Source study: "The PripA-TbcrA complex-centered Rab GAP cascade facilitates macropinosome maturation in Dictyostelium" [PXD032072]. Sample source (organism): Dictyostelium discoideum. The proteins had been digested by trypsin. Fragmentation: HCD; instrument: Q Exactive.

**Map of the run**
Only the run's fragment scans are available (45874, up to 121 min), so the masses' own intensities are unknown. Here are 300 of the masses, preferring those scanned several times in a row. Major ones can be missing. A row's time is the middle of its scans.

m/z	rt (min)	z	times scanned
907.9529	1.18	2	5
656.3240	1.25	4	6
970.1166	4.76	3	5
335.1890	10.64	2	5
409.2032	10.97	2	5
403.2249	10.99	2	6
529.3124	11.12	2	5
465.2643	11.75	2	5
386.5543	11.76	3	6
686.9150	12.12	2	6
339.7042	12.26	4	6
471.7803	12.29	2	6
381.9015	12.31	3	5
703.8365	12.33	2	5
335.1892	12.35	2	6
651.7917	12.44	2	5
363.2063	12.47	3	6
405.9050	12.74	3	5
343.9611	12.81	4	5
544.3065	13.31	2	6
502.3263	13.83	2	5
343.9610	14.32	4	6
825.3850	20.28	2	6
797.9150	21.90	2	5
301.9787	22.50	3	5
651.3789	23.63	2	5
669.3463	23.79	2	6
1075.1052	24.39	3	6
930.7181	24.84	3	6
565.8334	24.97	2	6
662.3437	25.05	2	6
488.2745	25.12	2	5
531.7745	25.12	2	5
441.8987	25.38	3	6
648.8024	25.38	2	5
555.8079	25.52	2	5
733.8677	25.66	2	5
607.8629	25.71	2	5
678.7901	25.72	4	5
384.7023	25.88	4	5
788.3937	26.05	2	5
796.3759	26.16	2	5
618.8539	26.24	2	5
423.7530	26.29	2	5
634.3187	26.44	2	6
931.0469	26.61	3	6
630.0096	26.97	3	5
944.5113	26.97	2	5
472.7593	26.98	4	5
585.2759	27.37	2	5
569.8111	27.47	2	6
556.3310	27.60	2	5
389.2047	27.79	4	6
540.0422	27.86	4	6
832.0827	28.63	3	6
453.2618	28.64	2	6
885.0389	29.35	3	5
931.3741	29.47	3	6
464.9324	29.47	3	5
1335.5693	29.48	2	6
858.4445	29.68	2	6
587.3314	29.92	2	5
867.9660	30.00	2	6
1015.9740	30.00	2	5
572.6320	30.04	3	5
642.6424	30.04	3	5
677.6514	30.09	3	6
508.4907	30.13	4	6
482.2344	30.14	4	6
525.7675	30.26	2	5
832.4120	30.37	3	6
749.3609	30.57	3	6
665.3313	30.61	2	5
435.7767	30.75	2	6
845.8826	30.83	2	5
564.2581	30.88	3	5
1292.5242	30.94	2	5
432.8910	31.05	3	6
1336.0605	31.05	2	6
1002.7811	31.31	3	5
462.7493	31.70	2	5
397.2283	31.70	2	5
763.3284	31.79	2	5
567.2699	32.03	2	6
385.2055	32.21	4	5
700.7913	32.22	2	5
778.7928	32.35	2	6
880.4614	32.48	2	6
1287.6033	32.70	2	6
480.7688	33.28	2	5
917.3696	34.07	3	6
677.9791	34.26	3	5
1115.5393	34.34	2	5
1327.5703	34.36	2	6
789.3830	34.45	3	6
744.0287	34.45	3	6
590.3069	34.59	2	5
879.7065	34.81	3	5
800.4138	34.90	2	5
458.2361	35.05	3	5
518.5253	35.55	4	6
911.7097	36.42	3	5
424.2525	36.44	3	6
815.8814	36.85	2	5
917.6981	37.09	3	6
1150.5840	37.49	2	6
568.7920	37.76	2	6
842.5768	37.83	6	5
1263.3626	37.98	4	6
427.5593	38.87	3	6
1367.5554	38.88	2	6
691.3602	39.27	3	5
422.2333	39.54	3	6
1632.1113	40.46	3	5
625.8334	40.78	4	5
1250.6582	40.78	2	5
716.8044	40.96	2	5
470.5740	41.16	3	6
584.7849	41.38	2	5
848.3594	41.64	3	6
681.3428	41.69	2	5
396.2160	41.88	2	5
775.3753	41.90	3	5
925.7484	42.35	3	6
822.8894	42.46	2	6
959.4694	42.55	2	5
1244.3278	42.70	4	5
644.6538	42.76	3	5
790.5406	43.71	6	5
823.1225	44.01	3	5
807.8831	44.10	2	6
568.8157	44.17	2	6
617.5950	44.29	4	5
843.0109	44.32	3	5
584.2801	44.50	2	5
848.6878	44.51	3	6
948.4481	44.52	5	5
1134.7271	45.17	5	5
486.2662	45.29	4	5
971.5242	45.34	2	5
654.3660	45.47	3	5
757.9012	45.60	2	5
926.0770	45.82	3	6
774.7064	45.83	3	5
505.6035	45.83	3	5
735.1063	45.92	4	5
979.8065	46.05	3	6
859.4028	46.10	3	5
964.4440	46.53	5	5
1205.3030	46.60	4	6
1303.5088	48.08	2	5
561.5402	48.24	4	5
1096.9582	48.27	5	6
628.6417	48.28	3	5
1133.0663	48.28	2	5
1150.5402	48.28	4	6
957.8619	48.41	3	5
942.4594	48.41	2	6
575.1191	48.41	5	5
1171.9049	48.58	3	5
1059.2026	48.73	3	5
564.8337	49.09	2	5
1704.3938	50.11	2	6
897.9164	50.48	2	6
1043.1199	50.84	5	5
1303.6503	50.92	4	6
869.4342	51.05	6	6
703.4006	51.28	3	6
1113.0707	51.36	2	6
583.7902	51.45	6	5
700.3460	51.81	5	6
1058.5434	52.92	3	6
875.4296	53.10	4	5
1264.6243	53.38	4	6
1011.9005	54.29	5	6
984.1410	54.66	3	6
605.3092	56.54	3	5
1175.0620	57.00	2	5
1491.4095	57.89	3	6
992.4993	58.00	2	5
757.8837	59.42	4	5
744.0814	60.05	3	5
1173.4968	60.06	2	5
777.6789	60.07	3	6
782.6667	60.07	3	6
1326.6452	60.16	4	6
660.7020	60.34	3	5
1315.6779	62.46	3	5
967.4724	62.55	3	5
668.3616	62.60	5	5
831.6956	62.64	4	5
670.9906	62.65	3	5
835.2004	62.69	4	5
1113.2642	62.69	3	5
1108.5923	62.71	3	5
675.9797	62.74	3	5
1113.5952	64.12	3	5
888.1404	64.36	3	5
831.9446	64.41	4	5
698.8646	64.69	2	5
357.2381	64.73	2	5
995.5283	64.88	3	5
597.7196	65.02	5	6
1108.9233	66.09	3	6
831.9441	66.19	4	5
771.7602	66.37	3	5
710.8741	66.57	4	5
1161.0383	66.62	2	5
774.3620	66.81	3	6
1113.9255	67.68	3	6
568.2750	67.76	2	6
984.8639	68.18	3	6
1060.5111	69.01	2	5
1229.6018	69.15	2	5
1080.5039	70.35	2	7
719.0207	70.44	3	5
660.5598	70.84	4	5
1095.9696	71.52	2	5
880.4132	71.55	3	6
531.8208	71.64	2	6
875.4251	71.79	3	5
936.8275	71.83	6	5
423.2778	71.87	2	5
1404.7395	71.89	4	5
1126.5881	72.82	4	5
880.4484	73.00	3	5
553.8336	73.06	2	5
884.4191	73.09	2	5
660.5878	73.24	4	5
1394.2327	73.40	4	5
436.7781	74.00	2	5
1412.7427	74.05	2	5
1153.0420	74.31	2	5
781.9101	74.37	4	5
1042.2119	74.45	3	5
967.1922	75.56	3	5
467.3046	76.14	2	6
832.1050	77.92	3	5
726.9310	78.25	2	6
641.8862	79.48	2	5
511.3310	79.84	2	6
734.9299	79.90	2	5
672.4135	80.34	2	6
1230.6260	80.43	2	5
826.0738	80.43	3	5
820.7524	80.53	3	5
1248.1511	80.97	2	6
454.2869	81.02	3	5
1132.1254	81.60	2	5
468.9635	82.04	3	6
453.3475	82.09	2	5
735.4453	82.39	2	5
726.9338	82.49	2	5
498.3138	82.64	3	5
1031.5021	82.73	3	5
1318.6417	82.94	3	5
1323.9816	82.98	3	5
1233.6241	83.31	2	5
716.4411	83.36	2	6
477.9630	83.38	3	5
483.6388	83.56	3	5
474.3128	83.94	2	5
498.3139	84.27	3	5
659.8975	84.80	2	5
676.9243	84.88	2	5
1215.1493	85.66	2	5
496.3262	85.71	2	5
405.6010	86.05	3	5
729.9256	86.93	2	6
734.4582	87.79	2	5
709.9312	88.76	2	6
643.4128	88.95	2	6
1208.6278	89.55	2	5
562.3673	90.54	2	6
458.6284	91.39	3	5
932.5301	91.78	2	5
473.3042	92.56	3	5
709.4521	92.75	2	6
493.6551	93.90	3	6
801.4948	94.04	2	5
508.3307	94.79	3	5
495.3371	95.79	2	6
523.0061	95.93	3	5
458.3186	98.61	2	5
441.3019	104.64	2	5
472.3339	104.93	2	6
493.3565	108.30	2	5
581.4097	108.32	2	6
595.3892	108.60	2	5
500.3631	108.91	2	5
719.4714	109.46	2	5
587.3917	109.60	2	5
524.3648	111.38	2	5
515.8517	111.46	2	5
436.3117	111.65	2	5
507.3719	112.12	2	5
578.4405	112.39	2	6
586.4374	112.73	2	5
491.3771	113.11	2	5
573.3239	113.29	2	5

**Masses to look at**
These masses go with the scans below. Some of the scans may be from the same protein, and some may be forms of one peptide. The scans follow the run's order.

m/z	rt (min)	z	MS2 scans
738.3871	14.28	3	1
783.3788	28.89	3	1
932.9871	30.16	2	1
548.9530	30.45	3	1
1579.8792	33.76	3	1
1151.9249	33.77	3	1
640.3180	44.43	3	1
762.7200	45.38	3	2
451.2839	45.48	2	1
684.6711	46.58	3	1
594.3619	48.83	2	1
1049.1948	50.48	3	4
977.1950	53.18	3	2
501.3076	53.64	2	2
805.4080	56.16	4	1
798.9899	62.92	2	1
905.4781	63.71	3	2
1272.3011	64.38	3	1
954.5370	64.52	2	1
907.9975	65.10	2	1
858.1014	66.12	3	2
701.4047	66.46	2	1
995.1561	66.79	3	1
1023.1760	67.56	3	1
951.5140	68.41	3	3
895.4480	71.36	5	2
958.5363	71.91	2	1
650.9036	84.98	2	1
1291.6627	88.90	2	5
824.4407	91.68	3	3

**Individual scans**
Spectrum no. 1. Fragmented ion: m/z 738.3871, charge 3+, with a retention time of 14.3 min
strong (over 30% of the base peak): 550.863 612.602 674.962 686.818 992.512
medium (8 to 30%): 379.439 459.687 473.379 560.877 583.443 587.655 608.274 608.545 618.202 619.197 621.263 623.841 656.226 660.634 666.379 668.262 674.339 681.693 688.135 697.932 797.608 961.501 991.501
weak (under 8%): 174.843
Fragment annotation: no assignments
Peptide: unknown

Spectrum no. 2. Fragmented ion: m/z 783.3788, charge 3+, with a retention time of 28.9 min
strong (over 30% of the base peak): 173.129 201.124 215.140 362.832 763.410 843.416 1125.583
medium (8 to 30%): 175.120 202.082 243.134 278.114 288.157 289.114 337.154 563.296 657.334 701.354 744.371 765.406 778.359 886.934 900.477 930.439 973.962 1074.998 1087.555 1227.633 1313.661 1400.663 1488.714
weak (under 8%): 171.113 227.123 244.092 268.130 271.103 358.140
Fragment annotation: 173.129: a2; 175.120: y1; 201.124: b2; 202.082: internal SN; 271.103: internal SNS-H2O; 288.157: b3; 289.114: internal SNS; 563.296: y10^2; 657.334: y12^2; 744.371: y14^2; 763.410: y7; 843.416: y16^2; 886.934: y17^2; 900.477: y8; 930.439: y18^2; 973.962: y19^2; 1125.583: y10; 1313.661: y12
Peptide: SISNSSSPTSSSTPQHPFSTGVR
Probability correct: 99%
Source protein: UBA domain-containing protein (DDB_G0268764, Q55ET1)

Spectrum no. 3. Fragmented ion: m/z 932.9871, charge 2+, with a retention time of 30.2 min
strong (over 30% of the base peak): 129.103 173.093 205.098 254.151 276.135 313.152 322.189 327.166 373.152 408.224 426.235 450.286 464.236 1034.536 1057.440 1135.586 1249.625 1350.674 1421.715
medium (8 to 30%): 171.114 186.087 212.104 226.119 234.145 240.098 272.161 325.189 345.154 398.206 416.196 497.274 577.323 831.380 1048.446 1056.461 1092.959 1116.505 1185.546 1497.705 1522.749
Fragment annotation: 129.103: y1-H2O; 171.114: b2; 173.093: internal AT; 234.145: y2; 254.151: b3-H2O; 272.161: b3; 325.189: b4-H2O; 426.235: b5-H2O; 464.236: y4; 497.274: b6-H2O; 577.323: y5; 1034.536: y10; 1135.586: y11; 1249.625: y12; 1350.674: y13; 1421.715: y14; 1522.749: y15
Peptide: VATATATNTTPASTITESK
Probability correct: 99%
Source protein: UBA domain-containing protein (DDB_G0268764, Q55ET1)

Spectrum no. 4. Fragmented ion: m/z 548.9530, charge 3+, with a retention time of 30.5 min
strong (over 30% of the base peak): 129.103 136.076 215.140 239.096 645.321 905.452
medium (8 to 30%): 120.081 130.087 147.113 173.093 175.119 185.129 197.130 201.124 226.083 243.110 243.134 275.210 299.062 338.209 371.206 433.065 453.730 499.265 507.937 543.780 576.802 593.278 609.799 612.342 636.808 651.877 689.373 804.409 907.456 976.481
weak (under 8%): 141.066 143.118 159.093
Fragment annotation: 129.103: y1-H2O; 130.087: y1-NH3; 147.113: y1; 159.093: immonium W; 173.093: internal AT; 185.129: internal LA; 215.140: a2; 243.110: internal NQ; 243.134: b2; 275.210: y2; 338.209: b3-H2O; 543.780: y9-H2O^2; 609.799: y10^2; 636.808: y11-NH3^2; 645.321: y11^2; 689.373: y5; 804.409: y6; 905.452: y7; 976.481: y8
Peptide: ELLANQATDNWNKK
Probability correct: 99%
Source protein: UBA domain-containing protein (DDB_G0268764, Q55ET1)

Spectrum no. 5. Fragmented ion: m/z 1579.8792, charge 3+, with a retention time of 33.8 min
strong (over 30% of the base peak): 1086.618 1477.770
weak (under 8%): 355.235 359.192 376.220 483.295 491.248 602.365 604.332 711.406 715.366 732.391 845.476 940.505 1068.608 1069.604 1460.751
Fragment annotation: no assignments
Peptide: unknown

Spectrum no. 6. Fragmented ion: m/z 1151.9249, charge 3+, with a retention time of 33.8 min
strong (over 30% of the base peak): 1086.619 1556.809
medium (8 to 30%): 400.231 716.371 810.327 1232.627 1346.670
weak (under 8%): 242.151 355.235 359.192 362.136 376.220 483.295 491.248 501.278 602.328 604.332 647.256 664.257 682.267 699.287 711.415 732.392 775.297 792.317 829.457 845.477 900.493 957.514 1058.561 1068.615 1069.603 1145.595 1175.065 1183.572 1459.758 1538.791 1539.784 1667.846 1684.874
Fragment annotation: no assignments
Peptide: no confident match

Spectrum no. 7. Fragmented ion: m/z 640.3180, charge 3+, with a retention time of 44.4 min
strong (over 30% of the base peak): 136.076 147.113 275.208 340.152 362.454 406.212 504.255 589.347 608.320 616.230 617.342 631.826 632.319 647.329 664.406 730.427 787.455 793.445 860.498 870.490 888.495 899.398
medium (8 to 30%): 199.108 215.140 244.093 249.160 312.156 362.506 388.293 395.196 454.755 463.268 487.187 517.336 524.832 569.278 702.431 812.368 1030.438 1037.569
Fragment annotation: no assignments
Peptide: no peptide assigned

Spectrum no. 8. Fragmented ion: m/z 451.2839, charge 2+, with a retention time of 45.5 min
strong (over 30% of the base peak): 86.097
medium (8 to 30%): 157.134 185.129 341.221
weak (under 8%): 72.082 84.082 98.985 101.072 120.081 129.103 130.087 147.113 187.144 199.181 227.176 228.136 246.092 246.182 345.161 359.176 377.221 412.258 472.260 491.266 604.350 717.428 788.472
Fragment annotation: 72.082: immonium V; 84.082: immonium K-NH3; 86.097: immonium L/I; 129.103: y1-H2O; 130.087: y1-NH3; 147.113: y1; 157.134: a2; 185.129: b2; 199.181: internal LI-CO; 227.176: internal LI; 228.136: internal IN; 246.092: internal NM; 246.182: y2; 341.221: internal LIN; 345.161: internal NMV; 359.176: internal INM; 377.221: y3; 412.258: internal ALIN; 472.260: internal LINM; 491.266: y4; 604.350: y5; 717.428: y6; 788.472: y7
Peptide: LALINMVK
Probability correct: 99%
Source protein: 5-methyltetrahydropteroyltriglutamate--homocysteine methyltransferase (metE, Q54X49)

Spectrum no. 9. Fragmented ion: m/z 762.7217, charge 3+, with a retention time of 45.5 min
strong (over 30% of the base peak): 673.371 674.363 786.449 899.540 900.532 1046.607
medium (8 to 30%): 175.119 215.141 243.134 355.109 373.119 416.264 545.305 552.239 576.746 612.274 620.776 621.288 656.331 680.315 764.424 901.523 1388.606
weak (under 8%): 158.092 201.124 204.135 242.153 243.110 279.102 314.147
Fragment annotation: no assignments
Peptide: no reliable match

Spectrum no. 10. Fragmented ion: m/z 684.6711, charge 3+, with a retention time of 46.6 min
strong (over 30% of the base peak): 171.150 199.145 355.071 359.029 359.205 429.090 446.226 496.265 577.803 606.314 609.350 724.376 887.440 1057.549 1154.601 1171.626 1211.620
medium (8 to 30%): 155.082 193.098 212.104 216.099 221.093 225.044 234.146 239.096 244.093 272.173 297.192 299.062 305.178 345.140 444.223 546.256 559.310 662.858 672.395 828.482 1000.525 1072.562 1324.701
Fragment annotation: 155.082: internal GP; 193.098: a2; 212.104: internal GPG; 216.099: internal TN; 221.093: b2; 244.093: internal NE; 272.173: y2; 305.178: y5^2; 345.140: internal TNE; 359.205: y3; 444.223: y7^2; 496.265: y4; 546.256: internal PGLYD; 577.803: y10^2; 606.314: y11^2; 609.350: y5; 662.858: y12^2; 724.376: y6; 887.440: y7; 1000.525: y8; 1057.549: y9; 1154.601: y10; 1211.620: y11; 1324.701: y12
Peptide: YGYTNEIGPGLYDIHSPR
Probability correct: 99%
Source protein: 5-methyltetrahydropteroyltriglutamate--homocysteine methyltransferase (metE, Q54X49)

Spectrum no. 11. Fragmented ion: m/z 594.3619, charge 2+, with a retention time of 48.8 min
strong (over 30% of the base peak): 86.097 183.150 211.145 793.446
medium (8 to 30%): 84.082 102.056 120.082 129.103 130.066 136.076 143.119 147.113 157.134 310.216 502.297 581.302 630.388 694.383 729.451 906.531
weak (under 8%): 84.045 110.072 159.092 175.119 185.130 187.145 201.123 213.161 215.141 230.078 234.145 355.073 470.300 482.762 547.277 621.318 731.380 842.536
Fragment annotation: 84.082: immonium K-NH3; 86.097: immonium L/I; 129.103: y1-H2O; 147.113: y1; 157.134: a2; 183.150: internal PL-CO; 185.130: b2; 201.123: internal LS; 211.145: internal PL; 213.161: internal LV; 234.145: y2; 310.216: internal PLV; 470.300: y9-CH4SO^2; 502.297: y9^2; 581.302: y5; 694.383: y6; 729.451: y7-CH4SO; 793.446: y7; 842.536: y8-CH4SO; 906.531: y8
Peptide: LAPLVLSM[Oxidation]ISK
Probability correct: 98%
Source protein: Probable serine/threonine-protein kinase DDB_G0269628 (DDB_G0269628, Q55DK2)

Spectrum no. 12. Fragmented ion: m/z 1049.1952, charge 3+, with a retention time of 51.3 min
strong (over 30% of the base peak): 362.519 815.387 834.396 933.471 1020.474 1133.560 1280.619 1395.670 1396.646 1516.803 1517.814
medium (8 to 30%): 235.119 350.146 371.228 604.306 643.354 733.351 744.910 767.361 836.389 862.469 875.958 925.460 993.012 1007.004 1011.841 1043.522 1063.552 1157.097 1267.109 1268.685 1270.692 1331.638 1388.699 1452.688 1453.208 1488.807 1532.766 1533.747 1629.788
Fragment annotation: 235.119: internal PH; 350.146: internal PHD; 371.228: b3; 604.306: y5; 733.351: y6; 815.387: y13^2; 834.396: y7; 875.958: b15^2; 933.471: b16^2; 1007.004: b17^2; 1020.474: y8; 1043.522: precursor-NH3^3; 1063.552: b18^2; 1133.560: y9; 1267.109: y21^2; 1268.685: b11; 1280.619: y10; 1331.638: y22^2; 1395.670: y11; 1452.688: y24^2; 1488.807: a13; 1516.803: b13; 1517.814: b13+i; 1629.788: y13
Peptide: IKELESSRPVETFPHDFLWTEEVNSR
Probability correct: 75%

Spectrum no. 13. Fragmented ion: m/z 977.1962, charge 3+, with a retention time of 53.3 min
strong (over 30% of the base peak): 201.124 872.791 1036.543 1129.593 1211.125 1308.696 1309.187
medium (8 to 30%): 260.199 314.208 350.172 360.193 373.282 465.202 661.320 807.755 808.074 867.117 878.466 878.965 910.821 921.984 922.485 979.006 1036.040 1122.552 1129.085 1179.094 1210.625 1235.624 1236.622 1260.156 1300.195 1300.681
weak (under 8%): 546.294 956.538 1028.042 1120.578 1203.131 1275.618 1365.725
Fragment annotation: no assignments
Peptide: none found

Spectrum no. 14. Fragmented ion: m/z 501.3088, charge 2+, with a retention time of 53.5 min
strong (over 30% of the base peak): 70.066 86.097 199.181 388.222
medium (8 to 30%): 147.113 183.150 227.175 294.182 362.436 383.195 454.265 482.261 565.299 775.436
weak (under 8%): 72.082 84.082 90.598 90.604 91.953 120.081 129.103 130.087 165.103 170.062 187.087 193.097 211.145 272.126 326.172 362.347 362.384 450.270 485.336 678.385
Fragment annotation: 70.066: immonium P; 72.082: immonium V; 84.082: immonium K-NH3; 86.097: immonium L/I; 120.081: immonium F; 129.103: y1-H2O; 130.087: y1-NH3; 147.113: y1; 183.150: internal LP-CO; 199.181: a2; 211.145: internal LP; 227.175: b2; 272.126: internal DGV; 294.182: y2; 326.172: internal PID; 383.195: internal PIDG; 388.222: y7^2; 450.270: y4; 482.261: internal PIDGV; 565.299: y5; 678.385: y6; 775.436: y7
Peptide: ILPIDGVFK
Probability correct: 99%
Source protein: Leucine-rich repeat-containing protein (DDB_G0276543, Q86HD8)

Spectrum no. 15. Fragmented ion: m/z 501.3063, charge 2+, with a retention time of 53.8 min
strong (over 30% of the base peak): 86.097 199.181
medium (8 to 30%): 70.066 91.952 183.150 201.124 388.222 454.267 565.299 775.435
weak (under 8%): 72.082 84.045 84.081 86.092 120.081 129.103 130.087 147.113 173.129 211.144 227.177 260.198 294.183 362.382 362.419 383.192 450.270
Same precursor as scan 14 and at about the same time. The peaks in common include that scan's b2, y1, y2, y4, y5, y7 and y7^2.
Fragment annotation: 70.066: immonium P; 72.082: immonium V; 84.081: immonium K-NH3; 86.097: immonium L/I; 120.081: immonium F; 129.103: y1-H2O; 130.087: y1-NH3; 147.113: y1; 183.150: internal LP-CO; 199.181: a2; 211.144: internal LP; 227.177: b2; 294.183: y2; 383.192: internal PIDG; 388.222: y7^2; 450.270: y4; 565.299: y5; 775.435: y7
Peptide: ILPIDGVFK
Probability correct: 98%
Source protein: Leucine-rich repeat-containing protein (DDB_G0276543, Q86HD8)

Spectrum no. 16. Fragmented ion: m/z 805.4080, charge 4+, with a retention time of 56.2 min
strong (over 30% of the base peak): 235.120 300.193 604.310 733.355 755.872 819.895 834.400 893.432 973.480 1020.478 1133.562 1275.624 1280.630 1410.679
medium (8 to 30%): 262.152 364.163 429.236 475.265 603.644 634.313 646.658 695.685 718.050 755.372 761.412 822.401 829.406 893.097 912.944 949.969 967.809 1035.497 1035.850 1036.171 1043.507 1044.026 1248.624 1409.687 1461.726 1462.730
Fragment annotation: no assignments
Peptide: unknown

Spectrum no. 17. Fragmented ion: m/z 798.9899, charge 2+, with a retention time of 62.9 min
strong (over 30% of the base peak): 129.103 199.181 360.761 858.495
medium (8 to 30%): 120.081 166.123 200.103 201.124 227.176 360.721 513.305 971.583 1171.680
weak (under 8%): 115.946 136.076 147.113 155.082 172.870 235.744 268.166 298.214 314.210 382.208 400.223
Fragment annotation: 129.103: y1-H2O; 147.113: y1; 155.082: internal PG; 199.181: a2; 200.103: internal AQ; 201.124: internal SL; 227.176: b2; 268.166: internal IPG; 298.214: b3; 314.210: internal SLI; 400.223: internal IAQS; 513.305: b5; 858.495: y8; 971.583: y9
Peptide: IIAQSLIPGILTTEK
Probability correct: 99%
Source protein: Clustered mitochondria protein homolog (clua, O15818)

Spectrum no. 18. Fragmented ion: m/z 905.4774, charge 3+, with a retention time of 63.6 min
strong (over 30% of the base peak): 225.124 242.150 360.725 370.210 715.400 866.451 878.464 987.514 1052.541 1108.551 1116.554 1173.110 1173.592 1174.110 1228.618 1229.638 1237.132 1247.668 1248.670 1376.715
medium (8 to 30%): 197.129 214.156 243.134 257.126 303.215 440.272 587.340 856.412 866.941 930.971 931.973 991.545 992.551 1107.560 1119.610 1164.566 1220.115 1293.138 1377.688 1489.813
Fragment annotation: no assignments
Peptide: unidentified

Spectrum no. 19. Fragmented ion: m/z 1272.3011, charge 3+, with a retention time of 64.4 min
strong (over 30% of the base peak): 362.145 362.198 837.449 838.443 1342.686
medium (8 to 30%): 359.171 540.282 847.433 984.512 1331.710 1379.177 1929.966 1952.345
Fragment annotation: 359.171: internal PNF; 540.282: y4; 837.449: y7; 847.433: b7; 984.512: y8; 1342.686: y11
Peptide: YRLPTSEPTTTTTTTSFGLNSSQPNFFPLSTTYR via the M+1 peak
Probability correct: 50%
Runners-up: YRLPTSEPTTTTTTTSFGLN[Deamidated]SSQPNFFPLSTTYR, probability 5%
Source protein: Ubiquitin domain-containing protein (DDB_G0269462, Q55DZ2), if the peptide is right

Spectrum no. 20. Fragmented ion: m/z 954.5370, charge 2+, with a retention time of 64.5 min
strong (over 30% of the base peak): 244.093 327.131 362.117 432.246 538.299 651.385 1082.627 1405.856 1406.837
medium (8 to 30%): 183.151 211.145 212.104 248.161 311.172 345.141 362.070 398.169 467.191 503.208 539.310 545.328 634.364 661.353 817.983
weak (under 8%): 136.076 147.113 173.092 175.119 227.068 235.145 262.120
Fragment annotation: 147.113: y1; 173.092: internal TA; 183.151: internal PI-CO; 211.145: internal PI; 212.104: internal PN; 227.068: b2-NH3; 244.093: b2; 248.161: y2; 311.172: internal PNV; 327.131: b3-H2O; 345.141: b3; 398.169: b4-H2O; 432.246: y4; 503.208: b5; 538.299: internal PNVNL; 545.328: y5; 651.385: internal PNVNLI; 1082.627: y10; 1405.856: y13
Peptide: DQTASPIIPNVNLIPSTK
Probability correct: 90%
Source protein: Ubiquitin domain-containing protein (DDB_G0269462, Q55DZ2)

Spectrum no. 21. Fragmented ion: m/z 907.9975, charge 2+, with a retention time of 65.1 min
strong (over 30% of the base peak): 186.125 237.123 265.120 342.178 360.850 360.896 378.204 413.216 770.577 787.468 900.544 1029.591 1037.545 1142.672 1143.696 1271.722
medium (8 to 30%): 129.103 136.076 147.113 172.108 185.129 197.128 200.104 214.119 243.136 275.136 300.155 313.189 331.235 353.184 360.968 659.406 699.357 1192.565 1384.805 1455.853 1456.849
Fragment annotation: no assignments
Peptide: no confident match

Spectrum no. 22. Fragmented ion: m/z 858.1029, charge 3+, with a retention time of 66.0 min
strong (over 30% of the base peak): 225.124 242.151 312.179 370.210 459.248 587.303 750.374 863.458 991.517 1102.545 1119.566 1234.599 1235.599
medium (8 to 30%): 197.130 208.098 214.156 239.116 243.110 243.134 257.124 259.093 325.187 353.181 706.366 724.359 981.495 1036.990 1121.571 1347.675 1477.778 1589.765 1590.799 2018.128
Fragment annotation: 214.156: a2; 225.124: b2-NH3; 242.151: b2; 243.110: internal NQ; 243.134: internal IE; 257.124: internal QQ; 259.093: internal EE; 312.179: y2; 353.181: b3-NH3; 370.210: b3; 459.248: y3; 587.303: y4; 724.359: b6-NH3; 750.374: y5; 863.458: y6; 991.517: y7; 1036.990: y16-NH3^2; 1102.545: y8-NH3; 1119.566: y8; 1234.599: y9; 1235.599: y9+i; 1347.675: y10; 1589.765: y12
Peptide: IQQIEELENQLDQQLYQFHR
Probability correct: 75%

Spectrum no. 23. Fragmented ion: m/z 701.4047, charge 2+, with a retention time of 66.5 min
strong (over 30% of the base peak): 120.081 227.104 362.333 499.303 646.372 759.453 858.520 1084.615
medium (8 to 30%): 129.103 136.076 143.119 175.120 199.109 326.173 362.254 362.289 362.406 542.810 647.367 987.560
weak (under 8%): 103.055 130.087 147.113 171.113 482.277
Fragment annotation: 120.081: immonium F; 143.119: a2; 171.113: b2; 175.120: y1; 199.109: internal PE-CO; 227.104: internal PE; 326.173: internal PEV; 482.277: y5-NH3; 499.303: y5; 542.810: y10^2; 646.372: y6; 759.453: y7; 858.520: y8; 987.560: y9; 1084.615: y10
Peptide: LGFPEVIFPGAVR
Probability correct: 99%
Source protein: SH3 domain-containing protein (docD, Q54PB7)

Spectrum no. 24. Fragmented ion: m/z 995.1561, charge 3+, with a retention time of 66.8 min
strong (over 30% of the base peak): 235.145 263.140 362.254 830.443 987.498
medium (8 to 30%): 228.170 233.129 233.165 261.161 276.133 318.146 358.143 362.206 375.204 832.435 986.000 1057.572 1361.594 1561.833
Fragment annotation: no assignments
Peptide: unassigned

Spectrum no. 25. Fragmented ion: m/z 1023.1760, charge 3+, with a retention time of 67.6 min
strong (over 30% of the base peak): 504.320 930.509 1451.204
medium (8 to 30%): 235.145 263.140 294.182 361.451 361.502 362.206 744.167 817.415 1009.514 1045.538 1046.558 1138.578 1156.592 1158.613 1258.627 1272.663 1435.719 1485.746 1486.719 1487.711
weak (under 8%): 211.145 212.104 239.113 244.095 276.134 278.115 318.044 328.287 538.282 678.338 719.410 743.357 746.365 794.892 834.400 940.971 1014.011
Fragment annotation: 211.145: internal PI; 212.104: internal PN; 239.113: internal TH; 278.115: internal YN; 294.182: y2; 504.320: y4; 538.282: b4; 719.410: y6; 743.357: b13^2; 930.509: y8; 1009.514: b9; 1045.538: y9; 1138.578: b10-H2O; 1156.592: b10; 1158.613: y10; 1272.663: y11; 1435.719: y12
Peptide: IWTHPSISSFTNNFYNLDPNSQPIFK
Probability correct: 90%
Source protein: Ubiquitin domain-containing protein (DDB_G0269462, Q55DZ2)

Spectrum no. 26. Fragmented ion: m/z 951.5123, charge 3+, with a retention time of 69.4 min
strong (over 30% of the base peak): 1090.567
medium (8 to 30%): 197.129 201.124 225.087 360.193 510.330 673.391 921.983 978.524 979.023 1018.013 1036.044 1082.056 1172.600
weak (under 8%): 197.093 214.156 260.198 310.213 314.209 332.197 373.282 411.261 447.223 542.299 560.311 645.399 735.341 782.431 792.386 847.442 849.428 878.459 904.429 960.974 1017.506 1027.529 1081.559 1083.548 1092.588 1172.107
Fragment annotation: 197.129: internal PV; 201.124: b2; 260.198: y2; 310.213: internal LPV; 314.209: b3; 360.193: internal PVY; 373.282: y3; 411.261: b4; 510.330: b5; 645.399: a6; 673.391: b6; 1017.506: y18-H2O^2; 1018.013: y18-NH3^2; 1081.559: y19-H2O^2; 1082.056: y19-NH3^2; 1090.567: y19^2; 1172.107: y20^2; 1172.600: y20^2+i
Peptide: SLLPVYKDLSGNEESKHPENLEILK
Probability correct: 40%

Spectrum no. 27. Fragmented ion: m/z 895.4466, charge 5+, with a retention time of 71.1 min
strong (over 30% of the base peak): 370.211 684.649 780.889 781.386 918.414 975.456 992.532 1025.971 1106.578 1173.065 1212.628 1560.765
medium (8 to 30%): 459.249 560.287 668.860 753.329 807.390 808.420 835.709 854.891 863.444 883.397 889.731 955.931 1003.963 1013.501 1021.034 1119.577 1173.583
Fragment annotation: no assignments
Peptide: none found

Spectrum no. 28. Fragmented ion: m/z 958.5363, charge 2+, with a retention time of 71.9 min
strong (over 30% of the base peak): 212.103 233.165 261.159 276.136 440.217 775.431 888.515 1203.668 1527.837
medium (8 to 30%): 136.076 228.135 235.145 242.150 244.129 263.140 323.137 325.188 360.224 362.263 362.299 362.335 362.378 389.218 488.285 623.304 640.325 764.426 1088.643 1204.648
Fragment annotation: 212.103: internal PN; 228.135: internal NL; 233.165: a2; 242.150: internal IQ; 244.129: y2-NH3; 261.159: b2; 276.136: internal FQ; 325.188: internal PNL; 360.224: y3; 389.218: b3; 440.217: internal PNLD; 488.285: y4; 764.426: y14^2; 775.431: y7; 888.515: y8; 1088.643: y10; 1203.668: y11; 1527.837: y14
Peptide: IFQPNLDSLISSIQVNK
Probability correct: 99%
Source protein: Leucine-rich repeat-containing protein (DDB_G0276543, Q86HD8)

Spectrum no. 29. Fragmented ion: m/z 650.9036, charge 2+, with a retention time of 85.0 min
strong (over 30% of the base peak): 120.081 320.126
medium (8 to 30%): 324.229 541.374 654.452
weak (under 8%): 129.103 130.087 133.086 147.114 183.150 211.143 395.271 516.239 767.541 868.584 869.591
Fragment annotation: 120.081: immonium F; 129.103: y1-H2O; 130.087: y1-NH3; 147.114: y1; 183.150: internal LP-CO; 211.143: internal LP; 320.126: b3; 324.229: internal LLP; 541.374: y5; 654.452: y6; 767.541: y7; 868.584: y8
Peptide: DGFLTLLPLLAK
Probability correct: 99%
Source protein: Kri1-like C-terminal domain-containing protein (DDB_G0292468, Q54D59)

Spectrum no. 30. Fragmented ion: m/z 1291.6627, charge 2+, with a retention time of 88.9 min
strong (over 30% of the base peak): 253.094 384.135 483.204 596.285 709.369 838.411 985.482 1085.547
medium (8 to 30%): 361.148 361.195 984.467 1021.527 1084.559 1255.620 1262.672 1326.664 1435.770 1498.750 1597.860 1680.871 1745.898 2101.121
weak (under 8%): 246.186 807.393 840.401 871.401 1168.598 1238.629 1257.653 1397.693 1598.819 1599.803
Fragment annotation: 253.094: b2; 384.135: b3; 483.204: b4; 596.285: b5; 709.369: b6; 807.393: y7-CH4SO; 838.411: b7; 871.401: y7; 984.467: y8; 985.482: b8; 1021.527: y9-CH4SO; 1084.559: b9; 1238.629: b11-H2O; 1255.620: y11; 1262.672: y12-CH4SO; 1326.664: y12; 1397.693: y13; 1498.750: y14; 1598.819: b15
Peptide: DHMVLLEFVTAAGITLGM[Oxidation]DELYK
Probability correct: 75%

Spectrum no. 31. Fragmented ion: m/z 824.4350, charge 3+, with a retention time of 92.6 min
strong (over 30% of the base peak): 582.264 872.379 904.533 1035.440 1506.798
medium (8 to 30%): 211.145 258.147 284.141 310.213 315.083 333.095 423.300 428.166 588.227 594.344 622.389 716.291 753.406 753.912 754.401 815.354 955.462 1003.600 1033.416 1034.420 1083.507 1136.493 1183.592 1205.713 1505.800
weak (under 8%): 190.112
Fragment annotation: no assignments
Peptide: unassigned

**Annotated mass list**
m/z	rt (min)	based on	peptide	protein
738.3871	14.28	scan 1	unassigned	-
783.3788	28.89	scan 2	SISNSSSPTSSSTPQHPFSTGVR	UBA domain-containing protein (Q55ET1)
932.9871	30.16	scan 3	VATATATNTTPASTITESK	UBA domain-containing protein (Q55ET1)
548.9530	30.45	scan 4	ELLANQATDNWNKK	UBA domain-containing protein (Q55ET1)
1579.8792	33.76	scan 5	unassigned	-
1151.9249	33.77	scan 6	unassigned	-
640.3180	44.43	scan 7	unassigned	-
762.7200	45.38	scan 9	unassigned	-
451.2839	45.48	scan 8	LALINMVK	metE
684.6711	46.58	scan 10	YGYTNEIGPGLYDIHSPR	metE
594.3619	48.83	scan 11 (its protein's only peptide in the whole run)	LAPLVLSM[Oxidation]ISK	DDB_G0269628 (rests on one peptide)
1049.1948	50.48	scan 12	IKELESSRPVETFPHDFLWTEEVNSR (uncertain)	-
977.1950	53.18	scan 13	unassigned	-
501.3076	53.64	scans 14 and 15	ILPIDGVFK	Leucine-rich repeat-containing protein (Q86HD8)
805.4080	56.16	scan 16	unassigned	-
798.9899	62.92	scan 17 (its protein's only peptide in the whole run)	IIAQSLIPGILTTEK	clua (rests on one peptide)
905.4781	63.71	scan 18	unassigned	-
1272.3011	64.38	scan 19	YRLPTSEPTTTTTTTSFGLNSSQPNFFPLSTTYR via the M+1 peak (uncertain)	Ubiquitin domain-containing protein (Q55DZ2), if the peptide is right
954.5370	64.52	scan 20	DQTASPIIPNVNLIPSTK	Ubiquitin domain-containing protein (Q55DZ2)
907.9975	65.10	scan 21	unassigned	-
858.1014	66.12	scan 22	IQQIEELENQLDQQLYQFHR (uncertain)	-
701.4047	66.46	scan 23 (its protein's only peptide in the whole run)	LGFPEVIFPGAVR	docD (rests on one peptide)
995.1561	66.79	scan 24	unassigned	-
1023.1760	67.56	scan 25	IWTHPSISSFTNNFYNLDPNSQPIFK	Ubiquitin domain-containing protein (Q55DZ2)
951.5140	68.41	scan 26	SLLPVYKDLSGNEESKHPENLEILK (only a guess)	-
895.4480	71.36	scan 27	unassigned	-
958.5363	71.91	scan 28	IFQPNLDSLISSIQVNK	Leucine-rich repeat-containing protein (Q86HD8)
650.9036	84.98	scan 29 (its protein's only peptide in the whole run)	DGFLTLLPLLAK	Kri1-like C-terminal domain-containing protein (Q54D59) (rests on one peptide)
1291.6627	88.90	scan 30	DHMVLLEFVTAAGITLGM[Oxidation]DELYK (uncertain)	-
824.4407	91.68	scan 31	unassigned	-

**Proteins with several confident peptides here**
- Scans 2, 3 and 4: 3 peptides of UBA domain-containing protein (DDB_G0268764, Q55ET1). These scans cover residues 835-857, 1065-1078 and 1146-1164 of its 1750 residues.
- Scans 8 and 10: 2 peptides of 5-methyltetrahydropteroyltriglutamate--homocysteine methyltransferase (metE, Q54X49). These scans cover residues 747-764 and 805-812 of its 825 residues.
- Scans 14, 15 and 28: 2 peptides of Leucine-rich repeat-containing protein (DDB_G0276543, Q86HD8). These scans cover residues 610-618 and 662-678 of its 816 residues.
- Scans 20 and 25: 2 peptides of Ubiquitin domain-containing protein (DDB_G0269462, Q55DZ2). These scans cover residues 237-254 and 679-704 of its 2337 residues. Scan 19 may belong here too.